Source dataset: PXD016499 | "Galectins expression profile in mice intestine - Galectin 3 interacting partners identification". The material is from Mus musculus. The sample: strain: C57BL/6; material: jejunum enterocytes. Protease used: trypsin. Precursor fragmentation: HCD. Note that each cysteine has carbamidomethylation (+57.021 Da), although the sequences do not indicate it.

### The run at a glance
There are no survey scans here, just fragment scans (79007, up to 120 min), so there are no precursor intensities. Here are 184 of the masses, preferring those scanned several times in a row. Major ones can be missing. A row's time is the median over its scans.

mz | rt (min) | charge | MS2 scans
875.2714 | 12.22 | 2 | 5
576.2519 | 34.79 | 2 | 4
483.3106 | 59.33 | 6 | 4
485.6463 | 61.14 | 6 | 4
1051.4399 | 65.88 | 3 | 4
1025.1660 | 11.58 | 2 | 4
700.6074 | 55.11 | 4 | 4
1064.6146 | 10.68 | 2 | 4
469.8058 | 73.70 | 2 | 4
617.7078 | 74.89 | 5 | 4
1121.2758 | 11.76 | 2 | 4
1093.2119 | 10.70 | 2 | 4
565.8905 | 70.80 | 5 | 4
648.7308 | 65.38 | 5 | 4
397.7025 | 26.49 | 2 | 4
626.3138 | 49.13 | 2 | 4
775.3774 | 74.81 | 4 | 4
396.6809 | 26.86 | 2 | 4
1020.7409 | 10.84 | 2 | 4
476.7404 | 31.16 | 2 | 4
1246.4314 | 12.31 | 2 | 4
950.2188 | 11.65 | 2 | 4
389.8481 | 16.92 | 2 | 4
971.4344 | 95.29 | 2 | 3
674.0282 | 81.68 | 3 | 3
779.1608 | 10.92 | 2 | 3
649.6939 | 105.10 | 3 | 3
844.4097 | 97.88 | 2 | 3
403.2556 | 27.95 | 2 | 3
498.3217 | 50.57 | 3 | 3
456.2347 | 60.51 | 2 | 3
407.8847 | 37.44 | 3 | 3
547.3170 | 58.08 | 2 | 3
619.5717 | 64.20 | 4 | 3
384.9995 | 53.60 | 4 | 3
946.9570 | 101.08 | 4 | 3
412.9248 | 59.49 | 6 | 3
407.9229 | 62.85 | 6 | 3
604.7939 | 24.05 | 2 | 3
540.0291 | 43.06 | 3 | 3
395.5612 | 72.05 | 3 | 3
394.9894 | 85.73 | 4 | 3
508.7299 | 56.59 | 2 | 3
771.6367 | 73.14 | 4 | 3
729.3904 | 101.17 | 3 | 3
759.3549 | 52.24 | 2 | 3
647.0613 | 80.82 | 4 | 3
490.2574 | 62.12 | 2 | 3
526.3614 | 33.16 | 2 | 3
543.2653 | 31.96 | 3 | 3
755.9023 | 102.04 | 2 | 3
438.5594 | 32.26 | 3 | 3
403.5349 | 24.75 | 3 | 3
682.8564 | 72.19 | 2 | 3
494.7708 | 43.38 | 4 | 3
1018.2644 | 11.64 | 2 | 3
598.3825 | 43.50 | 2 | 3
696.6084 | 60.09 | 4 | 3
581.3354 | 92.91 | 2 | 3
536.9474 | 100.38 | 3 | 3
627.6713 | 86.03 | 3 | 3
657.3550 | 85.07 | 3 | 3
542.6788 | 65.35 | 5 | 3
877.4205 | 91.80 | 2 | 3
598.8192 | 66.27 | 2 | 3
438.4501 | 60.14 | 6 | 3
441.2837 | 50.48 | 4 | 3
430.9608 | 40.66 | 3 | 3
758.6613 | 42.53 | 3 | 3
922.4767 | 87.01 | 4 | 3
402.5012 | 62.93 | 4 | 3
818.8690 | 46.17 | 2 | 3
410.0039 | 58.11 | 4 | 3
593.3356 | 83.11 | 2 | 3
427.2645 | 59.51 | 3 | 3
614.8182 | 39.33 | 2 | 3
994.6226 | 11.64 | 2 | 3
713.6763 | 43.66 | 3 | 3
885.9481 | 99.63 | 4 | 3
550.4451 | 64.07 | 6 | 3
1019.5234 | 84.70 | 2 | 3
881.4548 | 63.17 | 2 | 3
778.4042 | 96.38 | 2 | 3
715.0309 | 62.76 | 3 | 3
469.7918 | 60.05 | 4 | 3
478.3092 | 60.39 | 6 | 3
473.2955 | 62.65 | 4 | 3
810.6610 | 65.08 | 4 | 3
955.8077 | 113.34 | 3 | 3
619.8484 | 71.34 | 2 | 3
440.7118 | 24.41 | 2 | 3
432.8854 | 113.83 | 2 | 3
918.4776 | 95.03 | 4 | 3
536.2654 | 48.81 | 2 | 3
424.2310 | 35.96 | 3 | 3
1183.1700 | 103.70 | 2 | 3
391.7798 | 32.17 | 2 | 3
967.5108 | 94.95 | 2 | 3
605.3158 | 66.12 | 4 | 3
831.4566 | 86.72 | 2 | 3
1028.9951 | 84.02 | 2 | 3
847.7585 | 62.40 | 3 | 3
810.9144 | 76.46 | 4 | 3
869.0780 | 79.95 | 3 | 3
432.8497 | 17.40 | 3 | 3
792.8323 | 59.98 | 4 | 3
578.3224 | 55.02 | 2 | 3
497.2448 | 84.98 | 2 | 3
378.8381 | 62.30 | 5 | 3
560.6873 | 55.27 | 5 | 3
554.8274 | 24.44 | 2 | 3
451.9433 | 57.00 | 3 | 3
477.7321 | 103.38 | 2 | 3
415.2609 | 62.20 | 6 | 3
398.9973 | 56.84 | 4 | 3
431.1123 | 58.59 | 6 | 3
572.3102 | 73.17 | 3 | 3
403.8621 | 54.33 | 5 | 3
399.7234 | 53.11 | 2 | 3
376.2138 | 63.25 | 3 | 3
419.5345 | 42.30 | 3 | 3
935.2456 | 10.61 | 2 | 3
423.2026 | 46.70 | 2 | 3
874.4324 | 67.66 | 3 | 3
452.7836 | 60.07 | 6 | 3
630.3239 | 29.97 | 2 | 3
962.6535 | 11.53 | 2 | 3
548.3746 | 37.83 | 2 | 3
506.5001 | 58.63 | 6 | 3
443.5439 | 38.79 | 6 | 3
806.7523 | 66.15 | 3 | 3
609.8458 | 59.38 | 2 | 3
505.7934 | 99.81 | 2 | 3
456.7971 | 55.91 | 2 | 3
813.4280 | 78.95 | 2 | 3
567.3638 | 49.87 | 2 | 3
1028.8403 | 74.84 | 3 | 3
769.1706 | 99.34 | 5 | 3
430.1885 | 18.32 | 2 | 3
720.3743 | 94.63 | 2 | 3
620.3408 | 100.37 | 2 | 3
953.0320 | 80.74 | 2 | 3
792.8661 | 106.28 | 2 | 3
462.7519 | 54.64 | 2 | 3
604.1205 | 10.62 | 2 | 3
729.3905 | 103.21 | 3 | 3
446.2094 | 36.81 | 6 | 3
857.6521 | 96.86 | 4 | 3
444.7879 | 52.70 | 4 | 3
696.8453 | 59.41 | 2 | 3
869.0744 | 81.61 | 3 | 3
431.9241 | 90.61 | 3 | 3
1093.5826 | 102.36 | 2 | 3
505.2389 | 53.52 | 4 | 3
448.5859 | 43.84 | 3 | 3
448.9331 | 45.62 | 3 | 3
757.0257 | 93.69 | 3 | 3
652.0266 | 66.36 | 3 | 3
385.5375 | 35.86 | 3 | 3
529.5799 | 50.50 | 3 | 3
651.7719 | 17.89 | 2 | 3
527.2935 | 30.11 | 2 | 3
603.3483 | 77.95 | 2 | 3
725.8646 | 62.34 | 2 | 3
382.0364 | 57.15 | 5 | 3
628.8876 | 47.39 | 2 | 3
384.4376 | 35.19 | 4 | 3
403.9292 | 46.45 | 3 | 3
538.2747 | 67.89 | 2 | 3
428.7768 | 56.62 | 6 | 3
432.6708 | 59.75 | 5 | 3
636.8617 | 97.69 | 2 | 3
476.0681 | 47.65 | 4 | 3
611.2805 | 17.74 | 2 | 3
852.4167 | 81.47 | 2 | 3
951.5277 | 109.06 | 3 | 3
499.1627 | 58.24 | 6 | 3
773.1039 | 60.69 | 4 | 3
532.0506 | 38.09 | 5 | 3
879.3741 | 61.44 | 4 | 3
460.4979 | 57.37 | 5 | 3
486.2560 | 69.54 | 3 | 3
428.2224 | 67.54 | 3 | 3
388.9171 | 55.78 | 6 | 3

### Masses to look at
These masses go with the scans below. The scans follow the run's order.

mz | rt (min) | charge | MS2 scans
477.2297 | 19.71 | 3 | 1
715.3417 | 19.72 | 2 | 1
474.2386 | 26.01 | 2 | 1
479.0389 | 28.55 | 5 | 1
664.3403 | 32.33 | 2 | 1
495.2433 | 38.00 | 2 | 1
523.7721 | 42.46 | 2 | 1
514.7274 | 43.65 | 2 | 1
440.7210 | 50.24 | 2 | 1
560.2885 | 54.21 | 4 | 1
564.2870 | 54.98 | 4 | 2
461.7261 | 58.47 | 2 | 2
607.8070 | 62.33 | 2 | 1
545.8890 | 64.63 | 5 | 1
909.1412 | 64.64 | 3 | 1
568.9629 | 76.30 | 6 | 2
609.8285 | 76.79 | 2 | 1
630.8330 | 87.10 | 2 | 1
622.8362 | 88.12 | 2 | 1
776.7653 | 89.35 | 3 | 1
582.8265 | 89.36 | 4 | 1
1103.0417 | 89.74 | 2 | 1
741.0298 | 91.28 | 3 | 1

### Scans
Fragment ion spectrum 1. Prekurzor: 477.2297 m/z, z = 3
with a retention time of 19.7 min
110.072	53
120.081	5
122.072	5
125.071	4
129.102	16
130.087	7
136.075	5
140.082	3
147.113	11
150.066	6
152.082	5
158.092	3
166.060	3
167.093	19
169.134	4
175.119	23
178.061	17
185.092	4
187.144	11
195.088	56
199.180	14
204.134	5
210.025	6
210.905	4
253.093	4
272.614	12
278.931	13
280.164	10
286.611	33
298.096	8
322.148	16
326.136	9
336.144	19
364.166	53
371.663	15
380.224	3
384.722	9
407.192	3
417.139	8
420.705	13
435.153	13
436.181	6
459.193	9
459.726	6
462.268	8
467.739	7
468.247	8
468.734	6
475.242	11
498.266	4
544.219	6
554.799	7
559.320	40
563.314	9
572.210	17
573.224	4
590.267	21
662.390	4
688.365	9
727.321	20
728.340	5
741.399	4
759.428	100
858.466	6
Identified fragments: {"175.119": "y1", "462.268": "y4", "559.320": "y5", "280.164": "y5++", "688.365": "y6", "858.466": "y8", "498.266": "y9++", "298.096": "b2", "435.153": "b3", "572.210": "b4", "286.611": "b4++", "336.144": "b5++", "371.663": "b6++", "436.181": "b7++", "158.092": "y1-NH3", "544.219": "a4", "110.072": "imm H"}
Hits:
1. HCHHVAEPSLSR [almost certain, 99%]

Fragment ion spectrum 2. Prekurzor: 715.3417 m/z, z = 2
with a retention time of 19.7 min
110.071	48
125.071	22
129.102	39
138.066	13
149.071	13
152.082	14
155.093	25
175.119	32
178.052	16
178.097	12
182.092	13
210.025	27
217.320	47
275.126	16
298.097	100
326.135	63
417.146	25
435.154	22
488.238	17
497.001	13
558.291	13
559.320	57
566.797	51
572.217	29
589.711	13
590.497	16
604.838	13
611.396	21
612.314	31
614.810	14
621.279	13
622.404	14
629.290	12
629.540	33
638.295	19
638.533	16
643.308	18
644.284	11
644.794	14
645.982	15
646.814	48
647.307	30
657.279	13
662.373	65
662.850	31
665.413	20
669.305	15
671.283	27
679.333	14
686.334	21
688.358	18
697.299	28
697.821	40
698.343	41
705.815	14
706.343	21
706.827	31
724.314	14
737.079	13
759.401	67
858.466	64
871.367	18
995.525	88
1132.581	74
The same neutral mass as scan 1, in a different charge state and at about the same time. The peaks in common include scan 1's b2, b3, b4, y1, y5, y6 and y8.
Identified fragments: {"175.119": "y1", "559.320": "y5", "688.358": "y6", "759.401": "y7", "858.466": "y8", "995.525": "y9", "1132.581": "y10", "566.797": "y10++", "646.814": "y11++", "298.097": "b2", "435.154": "b3", "572.217": "b4", "671.283": "b5", "871.367": "b7", "558.291": "y10-NH3++", "638.295": "y11-NH3++", "417.146": "b3-H2O", "724.314": "b6-H2O", "706.343": "p-H2O++", "706.827": "p-NH3++", "275.126": "int(HH)", "110.071": "imm H"}
Hits:
1. HCHHVAEPSLSR [almost certain, 99%]

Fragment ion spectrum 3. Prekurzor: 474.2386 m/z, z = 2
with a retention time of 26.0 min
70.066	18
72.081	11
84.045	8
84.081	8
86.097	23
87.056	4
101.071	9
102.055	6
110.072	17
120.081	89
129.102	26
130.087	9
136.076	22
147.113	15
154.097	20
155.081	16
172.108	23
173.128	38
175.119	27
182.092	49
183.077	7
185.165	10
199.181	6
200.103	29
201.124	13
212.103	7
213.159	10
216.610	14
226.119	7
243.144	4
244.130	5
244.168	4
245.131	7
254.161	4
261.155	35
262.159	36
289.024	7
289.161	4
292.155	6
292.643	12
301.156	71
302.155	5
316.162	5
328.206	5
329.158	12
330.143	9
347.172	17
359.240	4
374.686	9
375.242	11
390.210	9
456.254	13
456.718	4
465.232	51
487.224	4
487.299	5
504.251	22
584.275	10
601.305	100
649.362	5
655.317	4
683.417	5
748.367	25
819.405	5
Identified fragments: {"175.119": "y1", "289.161": "y2", "390.210": "y3", "504.251": "y4", "601.305": "y5", "301.156": "y5++", "748.367": "y6", "374.686": "y6++", "819.405": "y7", "200.103": "b2", "347.172": "b3", "487.224": "y4-NH3", "584.275": "y5-NH3", "292.155": "y5-H2O++", "292.643": "y5-NH3++", "182.092": "b2-H2O", "183.077": "b2-NH3", "329.158": "b3-H2O", "330.143": "b3-NH3", "101.071": "a1", "172.108": "a2", "465.232": "p-H2O++", "212.103": "int(PN)", "70.066": "imm P", "84.045": "imm Q-NH3", "87.056": "imm N", "120.081": "imm F"}
Hits:
1. QAFPNTNR [almost certain, 99%]

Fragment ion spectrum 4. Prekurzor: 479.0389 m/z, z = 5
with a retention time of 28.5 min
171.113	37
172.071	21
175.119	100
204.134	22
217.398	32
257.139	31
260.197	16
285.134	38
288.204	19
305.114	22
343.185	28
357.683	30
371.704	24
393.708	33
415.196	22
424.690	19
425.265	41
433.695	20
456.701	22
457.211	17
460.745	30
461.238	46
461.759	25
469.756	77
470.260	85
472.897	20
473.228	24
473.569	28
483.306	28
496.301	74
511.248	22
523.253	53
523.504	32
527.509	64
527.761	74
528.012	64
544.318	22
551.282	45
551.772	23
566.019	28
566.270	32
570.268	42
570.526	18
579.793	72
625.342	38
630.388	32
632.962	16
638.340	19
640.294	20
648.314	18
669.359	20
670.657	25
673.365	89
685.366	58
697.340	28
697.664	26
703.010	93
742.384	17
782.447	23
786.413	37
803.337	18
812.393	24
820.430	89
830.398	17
Identified fragments: {"175.119": "y1", "288.204": "y2", "425.265": "y3", "496.301": "y4", "625.342": "y5", "551.282": "y9++", "579.793": "y10++", "648.314": "y11++", "632.962": "y16+++", "670.657": "y17+++", "703.010": "y18+++", "171.113": "b2"}
Hits:
1. IGNPLDRDTNHGPQNHEAHLR [almost certain, 99%]

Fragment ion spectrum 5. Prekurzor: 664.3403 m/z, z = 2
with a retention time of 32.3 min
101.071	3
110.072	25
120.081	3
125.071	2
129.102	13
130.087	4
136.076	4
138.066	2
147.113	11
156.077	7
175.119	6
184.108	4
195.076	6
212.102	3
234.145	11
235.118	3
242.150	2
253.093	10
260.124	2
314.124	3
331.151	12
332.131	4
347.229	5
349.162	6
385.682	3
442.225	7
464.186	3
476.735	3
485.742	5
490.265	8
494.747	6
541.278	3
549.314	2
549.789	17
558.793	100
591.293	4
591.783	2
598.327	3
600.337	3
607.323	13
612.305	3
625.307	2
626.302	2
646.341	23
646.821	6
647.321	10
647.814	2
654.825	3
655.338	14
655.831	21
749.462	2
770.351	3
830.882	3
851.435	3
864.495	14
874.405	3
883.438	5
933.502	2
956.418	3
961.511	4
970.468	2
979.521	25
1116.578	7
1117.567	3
Identified fragments: {"147.113": "y1", "234.145": "y2", "347.229": "y3", "749.462": "y6", "864.495": "y7", "979.521": "y8", "490.265": "y8++", "1116.578": "y9", "558.793": "y9++", "607.323": "y10++", "212.102": "b2", "349.162": "b3", "464.186": "b4", "591.293": "b10++", "129.102": "y1-H2O", "130.087": "y1-NH3", "961.511": "y8-H2O", "549.789": "y9-H2O++", "195.076": "b2-NH3", "331.151": "b3-H2O", "332.131": "b3-NH3", "184.108": "a2", "655.338": "p-H2O++", "655.831": "p-NH3++", "235.118": "int(PH)", "253.093": "int(HN[Deamidated])", "110.072": "imm H", "120.081": "imm F"}
Hits:
1. NPHN[Deamidated]DRFVLSK [almost certain, 99%]

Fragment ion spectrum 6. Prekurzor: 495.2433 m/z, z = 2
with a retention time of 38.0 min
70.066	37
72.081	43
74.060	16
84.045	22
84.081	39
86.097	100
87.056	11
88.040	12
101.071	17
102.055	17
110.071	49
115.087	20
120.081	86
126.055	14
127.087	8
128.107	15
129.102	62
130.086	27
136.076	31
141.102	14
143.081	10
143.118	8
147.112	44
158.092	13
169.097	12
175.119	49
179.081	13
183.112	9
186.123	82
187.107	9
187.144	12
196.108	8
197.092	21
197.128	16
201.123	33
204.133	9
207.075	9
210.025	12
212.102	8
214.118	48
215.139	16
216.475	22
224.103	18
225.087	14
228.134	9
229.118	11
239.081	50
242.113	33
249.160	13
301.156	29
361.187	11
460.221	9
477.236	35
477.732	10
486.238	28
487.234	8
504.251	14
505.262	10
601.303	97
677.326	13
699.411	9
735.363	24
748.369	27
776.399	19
Identified fragments: {"175.119": "y1", "504.251": "y4", "601.303": "y5", "301.156": "y5++", "748.369": "y6", "242.113": "b2", "486.238": "b4", "158.092": "y1-NH3", "224.103": "b2-H2O", "225.087": "b2-NH3", "143.081": "a1", "214.118": "a2", "361.187": "a3", "460.221": "int(FPNT)", "70.066": "imm P", "74.060": "imm T", "84.045": "imm Q-NH3", "87.056": "imm N", "101.071": "imm Q", "120.081": "imm F"}
Hits:
1. [Acetyl]-QAFPNTNR [about even, 45%]

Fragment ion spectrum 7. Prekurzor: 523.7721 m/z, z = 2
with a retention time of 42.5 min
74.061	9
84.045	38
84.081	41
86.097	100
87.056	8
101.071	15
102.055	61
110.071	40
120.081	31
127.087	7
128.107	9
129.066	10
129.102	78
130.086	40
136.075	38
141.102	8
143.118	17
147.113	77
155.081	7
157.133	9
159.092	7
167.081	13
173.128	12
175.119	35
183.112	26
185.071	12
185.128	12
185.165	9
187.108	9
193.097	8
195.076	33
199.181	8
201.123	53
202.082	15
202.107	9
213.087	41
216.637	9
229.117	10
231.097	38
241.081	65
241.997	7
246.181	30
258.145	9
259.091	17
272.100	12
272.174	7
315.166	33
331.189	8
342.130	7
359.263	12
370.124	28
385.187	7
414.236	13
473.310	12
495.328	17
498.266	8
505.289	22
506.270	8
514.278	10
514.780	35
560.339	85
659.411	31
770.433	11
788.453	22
Identified fragments: {"147.113": "y1", "246.181": "y2", "359.263": "y3", "473.310": "y4", "560.339": "y5", "659.411": "y6", "788.453": "y7", "259.091": "b2", "129.102": "y1-H2O", "130.086": "y1-NH3", "770.433": "y7-H2O", "241.081": "b2-H2O", "370.124": "b3-H2O", "102.055": "a1", "231.097": "a2", "187.108": "int(VS)", "201.123": "int(EV-CO)", "202.082": "int(SN)", "229.117": "int(EV)", "315.166": "int(SNL)", "414.236": "int(VSNL)", "84.045": "imm E-H2O", "84.081": "imm K-NH3", "86.097": "imm L/I", "87.056": "imm N"}
Hits:
1. EEEVSNLVK [almost certain, 99%]

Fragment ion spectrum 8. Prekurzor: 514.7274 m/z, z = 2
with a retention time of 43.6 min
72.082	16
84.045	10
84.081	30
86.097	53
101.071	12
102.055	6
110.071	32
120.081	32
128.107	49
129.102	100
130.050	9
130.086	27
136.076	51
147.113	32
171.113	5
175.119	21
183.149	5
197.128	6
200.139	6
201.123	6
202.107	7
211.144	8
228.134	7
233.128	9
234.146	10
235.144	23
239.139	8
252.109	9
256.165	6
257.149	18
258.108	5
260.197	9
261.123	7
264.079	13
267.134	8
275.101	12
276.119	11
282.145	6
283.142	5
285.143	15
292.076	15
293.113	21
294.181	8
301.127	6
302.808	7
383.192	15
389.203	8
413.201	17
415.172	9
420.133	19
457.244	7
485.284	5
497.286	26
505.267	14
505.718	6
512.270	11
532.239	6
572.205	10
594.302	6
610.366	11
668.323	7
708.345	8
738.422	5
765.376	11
Identified fragments: {"147.113": "y1", "294.181": "y2", "457.244": "y3", "594.302": "y4", "708.345": "y5", "572.205": "b4", "129.102": "y1-H2O", "130.086": "y1-NH3", "130.050": "a1", "293.113": "a2", "505.718": "p-H2O++", "415.172": "int(YNH)", "84.081": "imm K-NH3", "110.071": "imm H", "120.081": "imm F", "136.076": "imm Y"}
Hits:
1. [Acetyl]-DYNHYFK [more likely than not, 65%]

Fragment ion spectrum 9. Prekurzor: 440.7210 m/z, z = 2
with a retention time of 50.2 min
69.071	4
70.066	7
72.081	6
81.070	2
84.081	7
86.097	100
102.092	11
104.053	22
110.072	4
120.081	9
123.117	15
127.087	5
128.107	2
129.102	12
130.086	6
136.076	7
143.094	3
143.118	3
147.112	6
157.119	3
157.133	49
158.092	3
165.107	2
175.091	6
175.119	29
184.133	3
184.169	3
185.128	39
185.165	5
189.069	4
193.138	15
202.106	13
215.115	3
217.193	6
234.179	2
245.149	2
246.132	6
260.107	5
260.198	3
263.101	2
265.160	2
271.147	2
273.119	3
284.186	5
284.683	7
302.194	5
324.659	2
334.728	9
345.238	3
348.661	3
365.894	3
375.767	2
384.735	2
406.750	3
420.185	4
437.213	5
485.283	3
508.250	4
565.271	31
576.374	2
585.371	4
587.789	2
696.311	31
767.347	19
Identified fragments: {"175.119": "y1", "437.213": "y3", "508.250": "y4", "565.271": "y5", "696.311": "y6", "348.661": "y6++", "767.347": "y7", "185.128": "b2", "158.092": "y1-NH3", "273.119": "y2-NH3", "420.185": "y3-NH3", "157.133": "a2", "189.069": "int(MG)", "260.107": "int(AMG)", "263.101": "int(FD)", "86.097": "imm L/I", "104.053": "imm M", "120.081": "imm F"}
Hits:
1. IAMGAFDR [almost certain, 99%]

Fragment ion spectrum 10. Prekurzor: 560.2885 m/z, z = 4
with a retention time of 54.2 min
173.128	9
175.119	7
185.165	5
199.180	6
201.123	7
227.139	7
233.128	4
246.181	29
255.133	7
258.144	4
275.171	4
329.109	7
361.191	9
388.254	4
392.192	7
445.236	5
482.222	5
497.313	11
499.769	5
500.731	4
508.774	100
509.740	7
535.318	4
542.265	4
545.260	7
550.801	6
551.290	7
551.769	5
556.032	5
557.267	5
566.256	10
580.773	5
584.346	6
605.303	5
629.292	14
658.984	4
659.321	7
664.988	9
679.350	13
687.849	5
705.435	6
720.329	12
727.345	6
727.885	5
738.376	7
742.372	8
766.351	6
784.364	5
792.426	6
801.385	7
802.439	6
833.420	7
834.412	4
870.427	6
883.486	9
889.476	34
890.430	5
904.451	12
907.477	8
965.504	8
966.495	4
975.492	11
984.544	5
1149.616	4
Identified fragments: {"246.181": "y2", "802.439": "y7", "965.504": "y8", "1149.616": "y10", "727.885": "y13++", "255.133": "b2", "392.192": "b3", "784.364": "b7", "509.740": "b9++", "545.260": "b10++", "580.773": "b11++", "542.265": "b15+++", "664.988": "b18+++", "766.351": "b7-H2O", "500.731": "b9-H2O++", "227.139": "a2", "556.032": "p-NH3++++"}
Hits:
1. [Delta:H(2)C(2)]-IDHTGFSPHAAIYSTRPDVK [more likely than not, 75%]

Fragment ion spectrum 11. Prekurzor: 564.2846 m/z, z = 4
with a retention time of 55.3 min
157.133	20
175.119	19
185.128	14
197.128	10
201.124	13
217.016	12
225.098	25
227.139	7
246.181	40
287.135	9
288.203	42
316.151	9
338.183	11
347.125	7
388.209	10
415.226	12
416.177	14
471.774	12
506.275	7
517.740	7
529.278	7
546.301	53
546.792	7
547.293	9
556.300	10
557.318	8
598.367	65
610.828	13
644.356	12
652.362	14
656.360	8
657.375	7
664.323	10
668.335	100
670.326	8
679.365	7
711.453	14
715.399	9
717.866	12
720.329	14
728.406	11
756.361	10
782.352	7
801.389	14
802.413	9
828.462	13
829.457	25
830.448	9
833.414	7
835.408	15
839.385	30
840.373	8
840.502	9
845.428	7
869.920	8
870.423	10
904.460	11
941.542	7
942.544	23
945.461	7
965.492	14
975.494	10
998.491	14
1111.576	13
Identified fragments: no ion series assigned
Hits: no peptide assigned

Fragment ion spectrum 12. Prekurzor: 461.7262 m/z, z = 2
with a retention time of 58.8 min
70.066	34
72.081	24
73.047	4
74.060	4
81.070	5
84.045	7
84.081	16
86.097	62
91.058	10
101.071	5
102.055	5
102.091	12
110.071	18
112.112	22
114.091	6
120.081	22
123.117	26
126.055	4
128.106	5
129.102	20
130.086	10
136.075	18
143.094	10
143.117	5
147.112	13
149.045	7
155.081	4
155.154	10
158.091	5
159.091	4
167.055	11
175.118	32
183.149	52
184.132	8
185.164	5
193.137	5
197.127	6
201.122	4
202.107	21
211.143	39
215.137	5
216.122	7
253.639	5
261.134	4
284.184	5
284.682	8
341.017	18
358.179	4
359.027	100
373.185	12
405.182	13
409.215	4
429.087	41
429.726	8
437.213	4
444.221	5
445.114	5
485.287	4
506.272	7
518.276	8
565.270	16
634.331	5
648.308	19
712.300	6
Compared with scan 9, this peptide measures about 42.01 Da heavier. Recurring here: that scan's y1, y3 and y5.
Identified fragments: {"175.118": "y1", "437.213": "y3", "565.270": "y5", "712.300": "y6", "211.143": "b2", "358.179": "b3", "158.091": "y1-NH3", "648.308": "y6-CH4SO", "112.112": "a1", "183.149": "a2", "429.726": "p-CH4SO++", "86.097": "imm L/I", "120.081": "imm F"}
Hits:
1. [Delta:H(2)C(2)]-IAM[Oxidation]GAFDR [more likely than not, 80%]

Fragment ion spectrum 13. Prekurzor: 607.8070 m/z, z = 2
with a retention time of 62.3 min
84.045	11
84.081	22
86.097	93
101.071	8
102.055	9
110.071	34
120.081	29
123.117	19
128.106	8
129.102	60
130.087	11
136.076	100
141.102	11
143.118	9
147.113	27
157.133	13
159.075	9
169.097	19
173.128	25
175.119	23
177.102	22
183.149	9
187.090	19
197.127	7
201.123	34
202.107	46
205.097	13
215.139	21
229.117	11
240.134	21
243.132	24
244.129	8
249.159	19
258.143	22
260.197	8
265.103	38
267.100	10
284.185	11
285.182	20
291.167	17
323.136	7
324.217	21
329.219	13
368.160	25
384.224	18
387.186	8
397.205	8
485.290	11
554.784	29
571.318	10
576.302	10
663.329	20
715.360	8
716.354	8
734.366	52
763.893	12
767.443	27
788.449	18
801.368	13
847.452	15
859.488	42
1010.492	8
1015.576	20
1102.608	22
Identified fragments: {"147.113": "y1", "291.167": "y3", "576.302": "y6", "663.329": "y7", "734.366": "y8", "847.452": "y9", "205.097": "b2", "368.160": "b3", "129.102": "y1-H2O", "130.087": "y1-NH3", "716.354": "y8-H2O", "177.102": "a2", "240.134": "int(ISG-H2O)", "258.143": "int(ISG)", "84.081": "imm K-NH3", "86.097": "imm L/I", "120.081": "imm F", "136.076": "imm Y"}
Hits:
1. GFYIASGDISGK [almost certain, 99%]

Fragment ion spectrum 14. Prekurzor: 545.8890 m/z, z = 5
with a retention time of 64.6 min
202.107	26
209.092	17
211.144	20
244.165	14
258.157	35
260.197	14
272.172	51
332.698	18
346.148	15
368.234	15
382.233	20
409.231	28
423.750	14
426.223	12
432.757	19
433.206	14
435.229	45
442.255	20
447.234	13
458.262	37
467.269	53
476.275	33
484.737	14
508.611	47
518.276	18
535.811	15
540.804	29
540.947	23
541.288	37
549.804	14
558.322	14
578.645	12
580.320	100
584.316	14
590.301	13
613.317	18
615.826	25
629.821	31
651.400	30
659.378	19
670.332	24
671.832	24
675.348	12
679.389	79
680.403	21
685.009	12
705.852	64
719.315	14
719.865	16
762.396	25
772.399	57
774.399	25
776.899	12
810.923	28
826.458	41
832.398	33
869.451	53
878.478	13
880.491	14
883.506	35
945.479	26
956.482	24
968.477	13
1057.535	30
Identified fragments: {"447.234": "y3", "675.348": "y5", "772.399": "y6", "869.451": "y7", "435.229": "y7++", "956.482": "y8", "1057.535": "y9", "332.698": "b6++", "382.233": "b7++", "432.757": "b8++", "476.275": "b9++", "549.804": "b10++", "629.821": "b11++", "426.223": "y7-H2O++", "423.750": "b8-H2O++", "467.269": "b9-H2O++", "540.804": "b10-H2O++", "541.288": "b10-NH3++", "719.865": "b13-H2O++", "776.899": "b14-NH3++"}
Hits:
1. RLLSHGVTSFCPTLVTSPPEVYHK [almost certain, 99%]

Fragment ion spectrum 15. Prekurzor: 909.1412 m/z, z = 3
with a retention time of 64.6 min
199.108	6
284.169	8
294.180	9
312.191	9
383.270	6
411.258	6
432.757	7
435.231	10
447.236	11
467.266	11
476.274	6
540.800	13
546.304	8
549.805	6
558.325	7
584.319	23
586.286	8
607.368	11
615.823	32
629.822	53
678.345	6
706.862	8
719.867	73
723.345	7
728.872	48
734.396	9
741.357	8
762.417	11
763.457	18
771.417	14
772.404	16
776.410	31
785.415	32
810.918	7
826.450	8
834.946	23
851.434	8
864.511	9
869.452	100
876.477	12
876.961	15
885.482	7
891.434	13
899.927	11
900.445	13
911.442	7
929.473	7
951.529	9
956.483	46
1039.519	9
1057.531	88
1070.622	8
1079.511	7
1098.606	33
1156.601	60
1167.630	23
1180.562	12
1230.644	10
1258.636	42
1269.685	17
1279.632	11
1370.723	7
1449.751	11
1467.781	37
Same neutral mass as scan 14, in a different charge state and at about the same time. The peaks in common include scan 14's b10++, b11++, y3, y6, y7, y7++, y8 and y9.
Identified fragments: {"284.169": "y2", "447.236": "y3", "546.304": "y4", "772.404": "y6", "869.452": "y7", "435.231": "y7++", "956.483": "y8", "1057.531": "y9", "1156.601": "y10", "1269.685": "y11", "1370.723": "y12", "1467.781": "y13", "734.396": "y13++", "607.368": "b5", "763.457": "b7", "864.511": "b8", "432.757": "b8++", "951.529": "b9", "476.274": "b9++", "1098.606": "b10", "549.805": "b10++", "1258.636": "b11", "629.822": "b11++", "678.345": "b12++", "728.872": "b13++", "785.415": "b14++", "834.946": "b15++", "885.482": "b16++", "851.434": "y7-H2O", "1039.519": "y9-H2O", "467.266": "b9-H2O++", "540.800": "b10-H2O++", "719.867": "b13-H2O++", "776.410": "b14-H2O++", "876.477": "b16-H2O++", "876.961": "b16-NH3++", "1230.644": "a11", "199.108": "int(PT)", "294.180": "int(PTL-H2O)", "312.191": "int(PTL)", "411.258": "int(PTLV)", "586.286": "int(PPEVY)", "723.345": "int(PPEVYH)"}
Hits:
1. RLLSHGVTSFCPTLVTSPPEVYHK [almost certain, 99%]

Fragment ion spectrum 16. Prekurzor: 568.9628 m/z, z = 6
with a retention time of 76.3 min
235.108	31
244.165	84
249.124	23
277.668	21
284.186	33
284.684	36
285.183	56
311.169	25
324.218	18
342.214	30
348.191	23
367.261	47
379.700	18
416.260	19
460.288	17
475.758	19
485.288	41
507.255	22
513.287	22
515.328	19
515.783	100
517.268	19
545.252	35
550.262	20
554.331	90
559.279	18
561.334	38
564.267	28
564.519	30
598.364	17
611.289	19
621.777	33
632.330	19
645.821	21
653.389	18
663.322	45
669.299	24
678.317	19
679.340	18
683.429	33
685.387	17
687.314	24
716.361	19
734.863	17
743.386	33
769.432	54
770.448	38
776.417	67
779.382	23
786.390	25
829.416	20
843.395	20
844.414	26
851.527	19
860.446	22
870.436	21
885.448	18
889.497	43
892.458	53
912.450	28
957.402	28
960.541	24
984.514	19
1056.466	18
Identified fragments: {"244.165": "y2", "554.331": "y5", "277.668": "y5++", "653.389": "y6", "851.527": "y8", "769.432": "y14++", "513.287": "y14+++", "984.514": "y18++", "545.252": "b4", "843.395": "b14++"}
Hits:
1. IM[Oxidation]HFPTWVDLKGEDSVPDTVHHVVVPVNPK [highly likely, 90%]

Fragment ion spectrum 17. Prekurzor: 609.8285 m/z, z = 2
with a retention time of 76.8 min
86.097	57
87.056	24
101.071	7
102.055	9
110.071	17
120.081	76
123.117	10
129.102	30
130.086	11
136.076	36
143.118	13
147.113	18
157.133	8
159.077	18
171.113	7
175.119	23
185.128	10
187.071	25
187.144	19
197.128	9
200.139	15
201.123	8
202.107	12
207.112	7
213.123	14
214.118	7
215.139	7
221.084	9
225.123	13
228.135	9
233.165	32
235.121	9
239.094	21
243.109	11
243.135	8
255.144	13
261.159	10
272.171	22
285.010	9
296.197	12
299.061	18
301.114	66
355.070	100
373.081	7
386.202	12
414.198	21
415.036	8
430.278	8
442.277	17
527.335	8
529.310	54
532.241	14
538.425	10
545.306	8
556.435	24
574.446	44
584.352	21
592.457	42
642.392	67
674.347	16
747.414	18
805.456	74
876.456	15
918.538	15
Identified fragments: {"175.119": "y1", "272.171": "y2", "442.277": "y4", "529.310": "y5", "642.392": "y6", "805.456": "y7", "918.538": "y8", "187.071": "b2", "301.114": "b3", "414.198": "b4", "255.144": "y2-NH3", "159.077": "a2", "386.202": "a4", "86.097": "imm L/I", "87.056": "imm N", "136.076": "imm Y"}
Hits:
1. DANLYISGLPR [almost certain, 99%]
Probable second peptide in the scan: GVGIISEGNETVEDIAAR, 3+, precursor 610.65. Ions: b3 214.118, y4 430.278, y5 545.306, y6 674.347

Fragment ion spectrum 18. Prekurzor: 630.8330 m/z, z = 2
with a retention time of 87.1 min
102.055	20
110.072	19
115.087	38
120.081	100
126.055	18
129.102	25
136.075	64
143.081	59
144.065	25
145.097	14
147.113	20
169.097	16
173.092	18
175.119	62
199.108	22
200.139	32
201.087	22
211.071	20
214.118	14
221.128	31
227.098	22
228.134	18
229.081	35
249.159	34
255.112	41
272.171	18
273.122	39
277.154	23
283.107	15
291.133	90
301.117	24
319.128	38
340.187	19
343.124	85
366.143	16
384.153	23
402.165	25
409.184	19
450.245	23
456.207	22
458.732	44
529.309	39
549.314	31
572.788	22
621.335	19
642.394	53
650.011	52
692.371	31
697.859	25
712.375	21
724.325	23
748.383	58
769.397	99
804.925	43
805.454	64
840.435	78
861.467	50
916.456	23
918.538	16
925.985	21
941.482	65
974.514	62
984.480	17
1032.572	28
Compared with scan 17, the neutral mass is about 42.01 Da heavier. The peaks in common include that scan's y1, y2, y5, y6, y7 and y8. Moved by the same mass: scan 17's b2 to 229.081, b3 to 343.124, b4 to 456.207.
Identified fragments: {"175.119": "y1", "272.171": "y2", "529.309": "y5", "642.394": "y6", "805.454": "y7", "918.538": "y8", "1032.572": "y9", "229.081": "b2", "343.124": "b3", "456.207": "b4", "211.071": "b2-H2O", "201.087": "a2", "136.075": "imm Y"}
Hits:
1. [Acetyl]-DANLYISGLPR [more likely than not, 80%]

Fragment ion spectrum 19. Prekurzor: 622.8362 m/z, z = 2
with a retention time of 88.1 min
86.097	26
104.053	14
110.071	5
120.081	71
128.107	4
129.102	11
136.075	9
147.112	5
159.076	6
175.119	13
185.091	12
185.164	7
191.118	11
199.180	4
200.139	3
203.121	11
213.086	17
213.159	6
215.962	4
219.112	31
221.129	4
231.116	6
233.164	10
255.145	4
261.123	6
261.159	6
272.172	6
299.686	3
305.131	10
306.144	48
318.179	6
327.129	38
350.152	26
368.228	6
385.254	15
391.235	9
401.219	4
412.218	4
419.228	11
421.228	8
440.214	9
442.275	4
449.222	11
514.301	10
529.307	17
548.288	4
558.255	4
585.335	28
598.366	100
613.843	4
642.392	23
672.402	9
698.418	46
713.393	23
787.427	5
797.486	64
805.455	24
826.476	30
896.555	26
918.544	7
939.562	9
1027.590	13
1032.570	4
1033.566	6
Compared with scan 17, the neutral mass is about 26.02 Da heavier. Shared peaks include that scan's y1, y2, y4, y5, y6, y7 and y8. Shifted by that mass: that scan's b2 to 213.086, b3 to 327.129, b4 to 440.214.
Identified fragments: {"175.119": "y1", "272.172": "y2", "385.254": "y3", "442.275": "y4", "529.307": "y5", "642.392": "y6", "805.455": "y7", "918.544": "y8", "213.086": "b2", "327.129": "b3", "440.214": "b4", "255.145": "y2-NH3", "368.228": "y3-NH3", "185.091": "a2", "412.218": "a4", "86.097": "imm L/I", "136.075": "imm Y"}
Hits:
1. [Delta:H(2)C(2)]-DANLYISGLPR [highly likely, 90%]

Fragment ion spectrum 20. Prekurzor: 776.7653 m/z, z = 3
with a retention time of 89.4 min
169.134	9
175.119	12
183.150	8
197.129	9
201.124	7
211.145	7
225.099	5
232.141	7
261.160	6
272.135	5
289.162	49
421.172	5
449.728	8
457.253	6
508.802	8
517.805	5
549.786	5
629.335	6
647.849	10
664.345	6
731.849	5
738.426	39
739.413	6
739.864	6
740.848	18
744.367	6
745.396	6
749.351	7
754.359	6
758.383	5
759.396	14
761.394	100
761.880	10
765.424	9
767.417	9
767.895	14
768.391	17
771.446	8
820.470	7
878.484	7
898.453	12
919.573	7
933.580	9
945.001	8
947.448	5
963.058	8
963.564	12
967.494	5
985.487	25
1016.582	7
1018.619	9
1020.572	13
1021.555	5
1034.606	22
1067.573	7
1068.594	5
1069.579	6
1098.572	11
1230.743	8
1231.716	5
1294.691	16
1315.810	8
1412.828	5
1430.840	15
Identified fragments: {"175.119": "y1", "289.162": "y2", "664.345": "y5", "761.394": "y6", "898.453": "y7", "449.728": "y7++", "985.487": "y8", "1098.572": "y9", "549.786": "y9++", "1294.691": "y11", "647.849": "y11++", "738.426": "y20+++", "820.470": "b8", "1034.606": "b10", "517.805": "b10++", "1430.840": "b14", "963.058": "b18++", "1020.572": "b19++", "272.135": "y2-NH3", "744.367": "y6-NH3", "1016.582": "b10-H2O", "508.802": "b10-H2O++", "1412.828": "b14-H2O", "1068.594": "b20-H2O++", "169.134": "int(PV-CO)", "183.150": "int(PL-CO)", "197.129": "int(PV)", "201.124": "int(LS)", "211.145": "int(PL)", "225.099": "int(SH)", "261.160": "int(IF)", "963.564": "b18++ 13C"}
Hits:
1. DPAGRPLLLTPVLSHPIFDNR [almost certain, 99%]

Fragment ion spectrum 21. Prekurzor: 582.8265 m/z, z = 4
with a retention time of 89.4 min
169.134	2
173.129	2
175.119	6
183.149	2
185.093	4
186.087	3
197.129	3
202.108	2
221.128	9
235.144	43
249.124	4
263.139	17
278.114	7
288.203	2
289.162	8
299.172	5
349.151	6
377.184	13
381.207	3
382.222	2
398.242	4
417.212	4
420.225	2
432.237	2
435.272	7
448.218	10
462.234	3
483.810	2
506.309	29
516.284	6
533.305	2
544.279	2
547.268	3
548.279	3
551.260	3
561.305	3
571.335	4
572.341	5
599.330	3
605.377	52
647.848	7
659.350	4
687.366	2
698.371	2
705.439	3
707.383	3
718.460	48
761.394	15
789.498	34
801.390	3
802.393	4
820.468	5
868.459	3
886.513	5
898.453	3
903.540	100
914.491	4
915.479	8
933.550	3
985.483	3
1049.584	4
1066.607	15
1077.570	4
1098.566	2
The same neutral mass as scan 20, in a different charge state and at about the same time. The peaks in common include scan 20's b8, y1, y2, y6, y7, y8, y9 and y11++.
Identified fragments: {"175.119": "y1", "289.162": "y2", "551.260": "y4", "761.394": "y6", "898.453": "y7", "985.483": "y8", "1098.566": "y9", "647.848": "y11++", "432.237": "y11+++", "698.371": "y12++", "249.124": "b5++", "707.383": "b7", "820.468": "b8", "933.550": "b9", "185.093": "a2"}
Hits:
1. DPAGRPLLLTPVLSHPIFDNR [highly likely, 90%]
Probable second peptide in the scan: VYNALVAFIR, 2+, precursor 583.34. Ions: b2 263.139, y2 288.203, b3 377.184, y3 435.272, b4 448.218, y4 506.309, b5 561.305, y5 605.377, y6 718.460, y7 789.498, y8 903.540, y9 1066.607

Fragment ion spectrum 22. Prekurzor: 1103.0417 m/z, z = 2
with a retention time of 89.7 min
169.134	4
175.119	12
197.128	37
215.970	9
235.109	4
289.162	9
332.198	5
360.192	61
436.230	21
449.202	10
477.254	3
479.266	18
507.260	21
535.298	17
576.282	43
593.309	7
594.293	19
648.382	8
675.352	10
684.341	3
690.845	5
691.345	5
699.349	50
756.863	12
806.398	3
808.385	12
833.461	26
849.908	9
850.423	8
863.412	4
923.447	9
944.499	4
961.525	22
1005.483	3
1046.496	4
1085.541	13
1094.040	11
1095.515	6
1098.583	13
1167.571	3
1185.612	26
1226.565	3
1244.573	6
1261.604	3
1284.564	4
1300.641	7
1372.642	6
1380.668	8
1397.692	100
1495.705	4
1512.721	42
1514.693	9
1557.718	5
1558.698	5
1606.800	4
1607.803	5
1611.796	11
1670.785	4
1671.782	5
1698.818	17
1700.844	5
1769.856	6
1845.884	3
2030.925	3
Identified fragments: {"175.119": "y1", "289.162": "y2", "436.230": "y3", "535.298": "y4", "648.382": "y5", "833.461": "y7", "961.525": "y8", "1098.583": "y9", "1185.612": "y10", "593.309": "y10++", "1300.641": "y11", "1397.692": "y12", "699.349": "y12++", "1512.721": "y13", "756.863": "y13++", "1611.796": "y14", "806.398": "y14++", "1698.818": "y15", "849.908": "y15++", "1845.884": "y16", "923.447": "y16++", "197.128": "b2", "360.192": "b3", "507.260": "b4", "594.293": "b5", "808.385": "b7", "1670.785": "b15", "1769.856": "b16", "944.499": "y8-NH3", "1380.668": "y12-NH3", "1495.705": "y13-NH3", "576.282": "b5-H2O", "675.352": "b6-H2O", "169.134": "a2", "332.198": "a3", "479.266": "a4", "1094.040": "p-H2O++", "235.109": "int(FS)", "449.202": "int(FSVD)", "1671.782": "b15 13C"}
Hits:
1. [Delta:H(2)C(2)]-LGYFSVDPDSHQGQIVFNR [more likely than not, 75%]

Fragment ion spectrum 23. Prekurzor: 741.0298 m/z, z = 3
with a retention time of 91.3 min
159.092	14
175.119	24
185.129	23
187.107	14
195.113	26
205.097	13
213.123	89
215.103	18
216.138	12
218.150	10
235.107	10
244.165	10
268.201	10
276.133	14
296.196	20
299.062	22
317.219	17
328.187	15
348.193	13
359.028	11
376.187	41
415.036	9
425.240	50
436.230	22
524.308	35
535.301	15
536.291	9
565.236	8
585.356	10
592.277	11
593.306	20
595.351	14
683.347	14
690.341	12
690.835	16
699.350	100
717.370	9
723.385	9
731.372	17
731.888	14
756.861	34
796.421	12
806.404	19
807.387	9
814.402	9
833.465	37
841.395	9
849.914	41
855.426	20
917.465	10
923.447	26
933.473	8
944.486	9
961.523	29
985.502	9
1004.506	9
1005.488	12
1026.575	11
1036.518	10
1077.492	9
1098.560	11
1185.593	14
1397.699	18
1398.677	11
Identified fragments: {"175.119": "y1", "436.230": "y3", "535.301": "y4", "833.465": "y7", "961.523": "y8", "593.306": "y10++", "1397.699": "y12", "699.350": "y12++", "756.861": "y13++", "806.404": "y14++", "849.914": "y15++", "923.447": "y16++", "213.123": "b2", "376.187": "b3", "944.486": "y8-NH3", "690.341": "y12-H2O++", "690.835": "y12-NH3++", "841.395": "y15-NH3++", "195.113": "b2-H2O", "592.277": "b5-H2O", "185.129": "a2", "348.193": "a3", "187.107": "int(SV)", "215.103": "int(VD)", "235.107": "int(FS)", "565.236": "int(PDSHQ)"}
Hits:
1. [Acetyl]-LGYFSVDPDSHQGQIVFNR [highly likely, 85%]

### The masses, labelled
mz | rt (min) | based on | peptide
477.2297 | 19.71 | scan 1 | HCHHVAEPSLSR
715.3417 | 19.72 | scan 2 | HCHHVAEPSLSR
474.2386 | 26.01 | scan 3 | QAFPNTNR
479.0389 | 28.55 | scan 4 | IGNPLDRDTNHGPQNHEAHLR
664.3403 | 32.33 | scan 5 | NPHN[Deamidated]DRFVLSK
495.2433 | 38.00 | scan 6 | [Acetyl]-QAFPNTNR (only a guess)
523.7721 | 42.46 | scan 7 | EEEVSNLVK
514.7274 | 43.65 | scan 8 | [Acetyl]-DYNHYFK (uncertain)
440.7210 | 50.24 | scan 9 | IAMGAFDR
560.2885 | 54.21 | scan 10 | [Delta:H(2)C(2)]-IDHTGFSPHAAIYSTRPDVK (uncertain)
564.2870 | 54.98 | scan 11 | unassigned
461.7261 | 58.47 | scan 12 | [Delta:H(2)C(2)]-IAM[Oxidation]GAFDR (uncertain)
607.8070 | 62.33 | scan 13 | GFYIASGDISGK
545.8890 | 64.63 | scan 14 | RLLSHGVTSFCPTLVTSPPEVYHK
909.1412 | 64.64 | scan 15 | RLLSHGVTSFCPTLVTSPPEVYHK
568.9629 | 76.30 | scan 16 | IM[Oxidation]HFPTWVDLKGEDSVPDTVHHVVVPVNPK
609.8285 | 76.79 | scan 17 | DANLYISGLPR
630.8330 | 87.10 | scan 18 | [Acetyl]-DANLYISGLPR (uncertain)
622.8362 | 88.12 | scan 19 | [Delta:H(2)C(2)]-DANLYISGLPR
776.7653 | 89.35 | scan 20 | DPAGRPLLLTPVLSHPIFDNR
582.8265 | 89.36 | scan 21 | DPAGRPLLLTPVLSHPIFDNR
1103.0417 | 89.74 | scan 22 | [Delta:H(2)C(2)]-LGYFSVDPDSHQGQIVFNR (uncertain)
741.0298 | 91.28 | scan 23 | [Acetyl]-LGYFSVDPDSHQGQIVFNR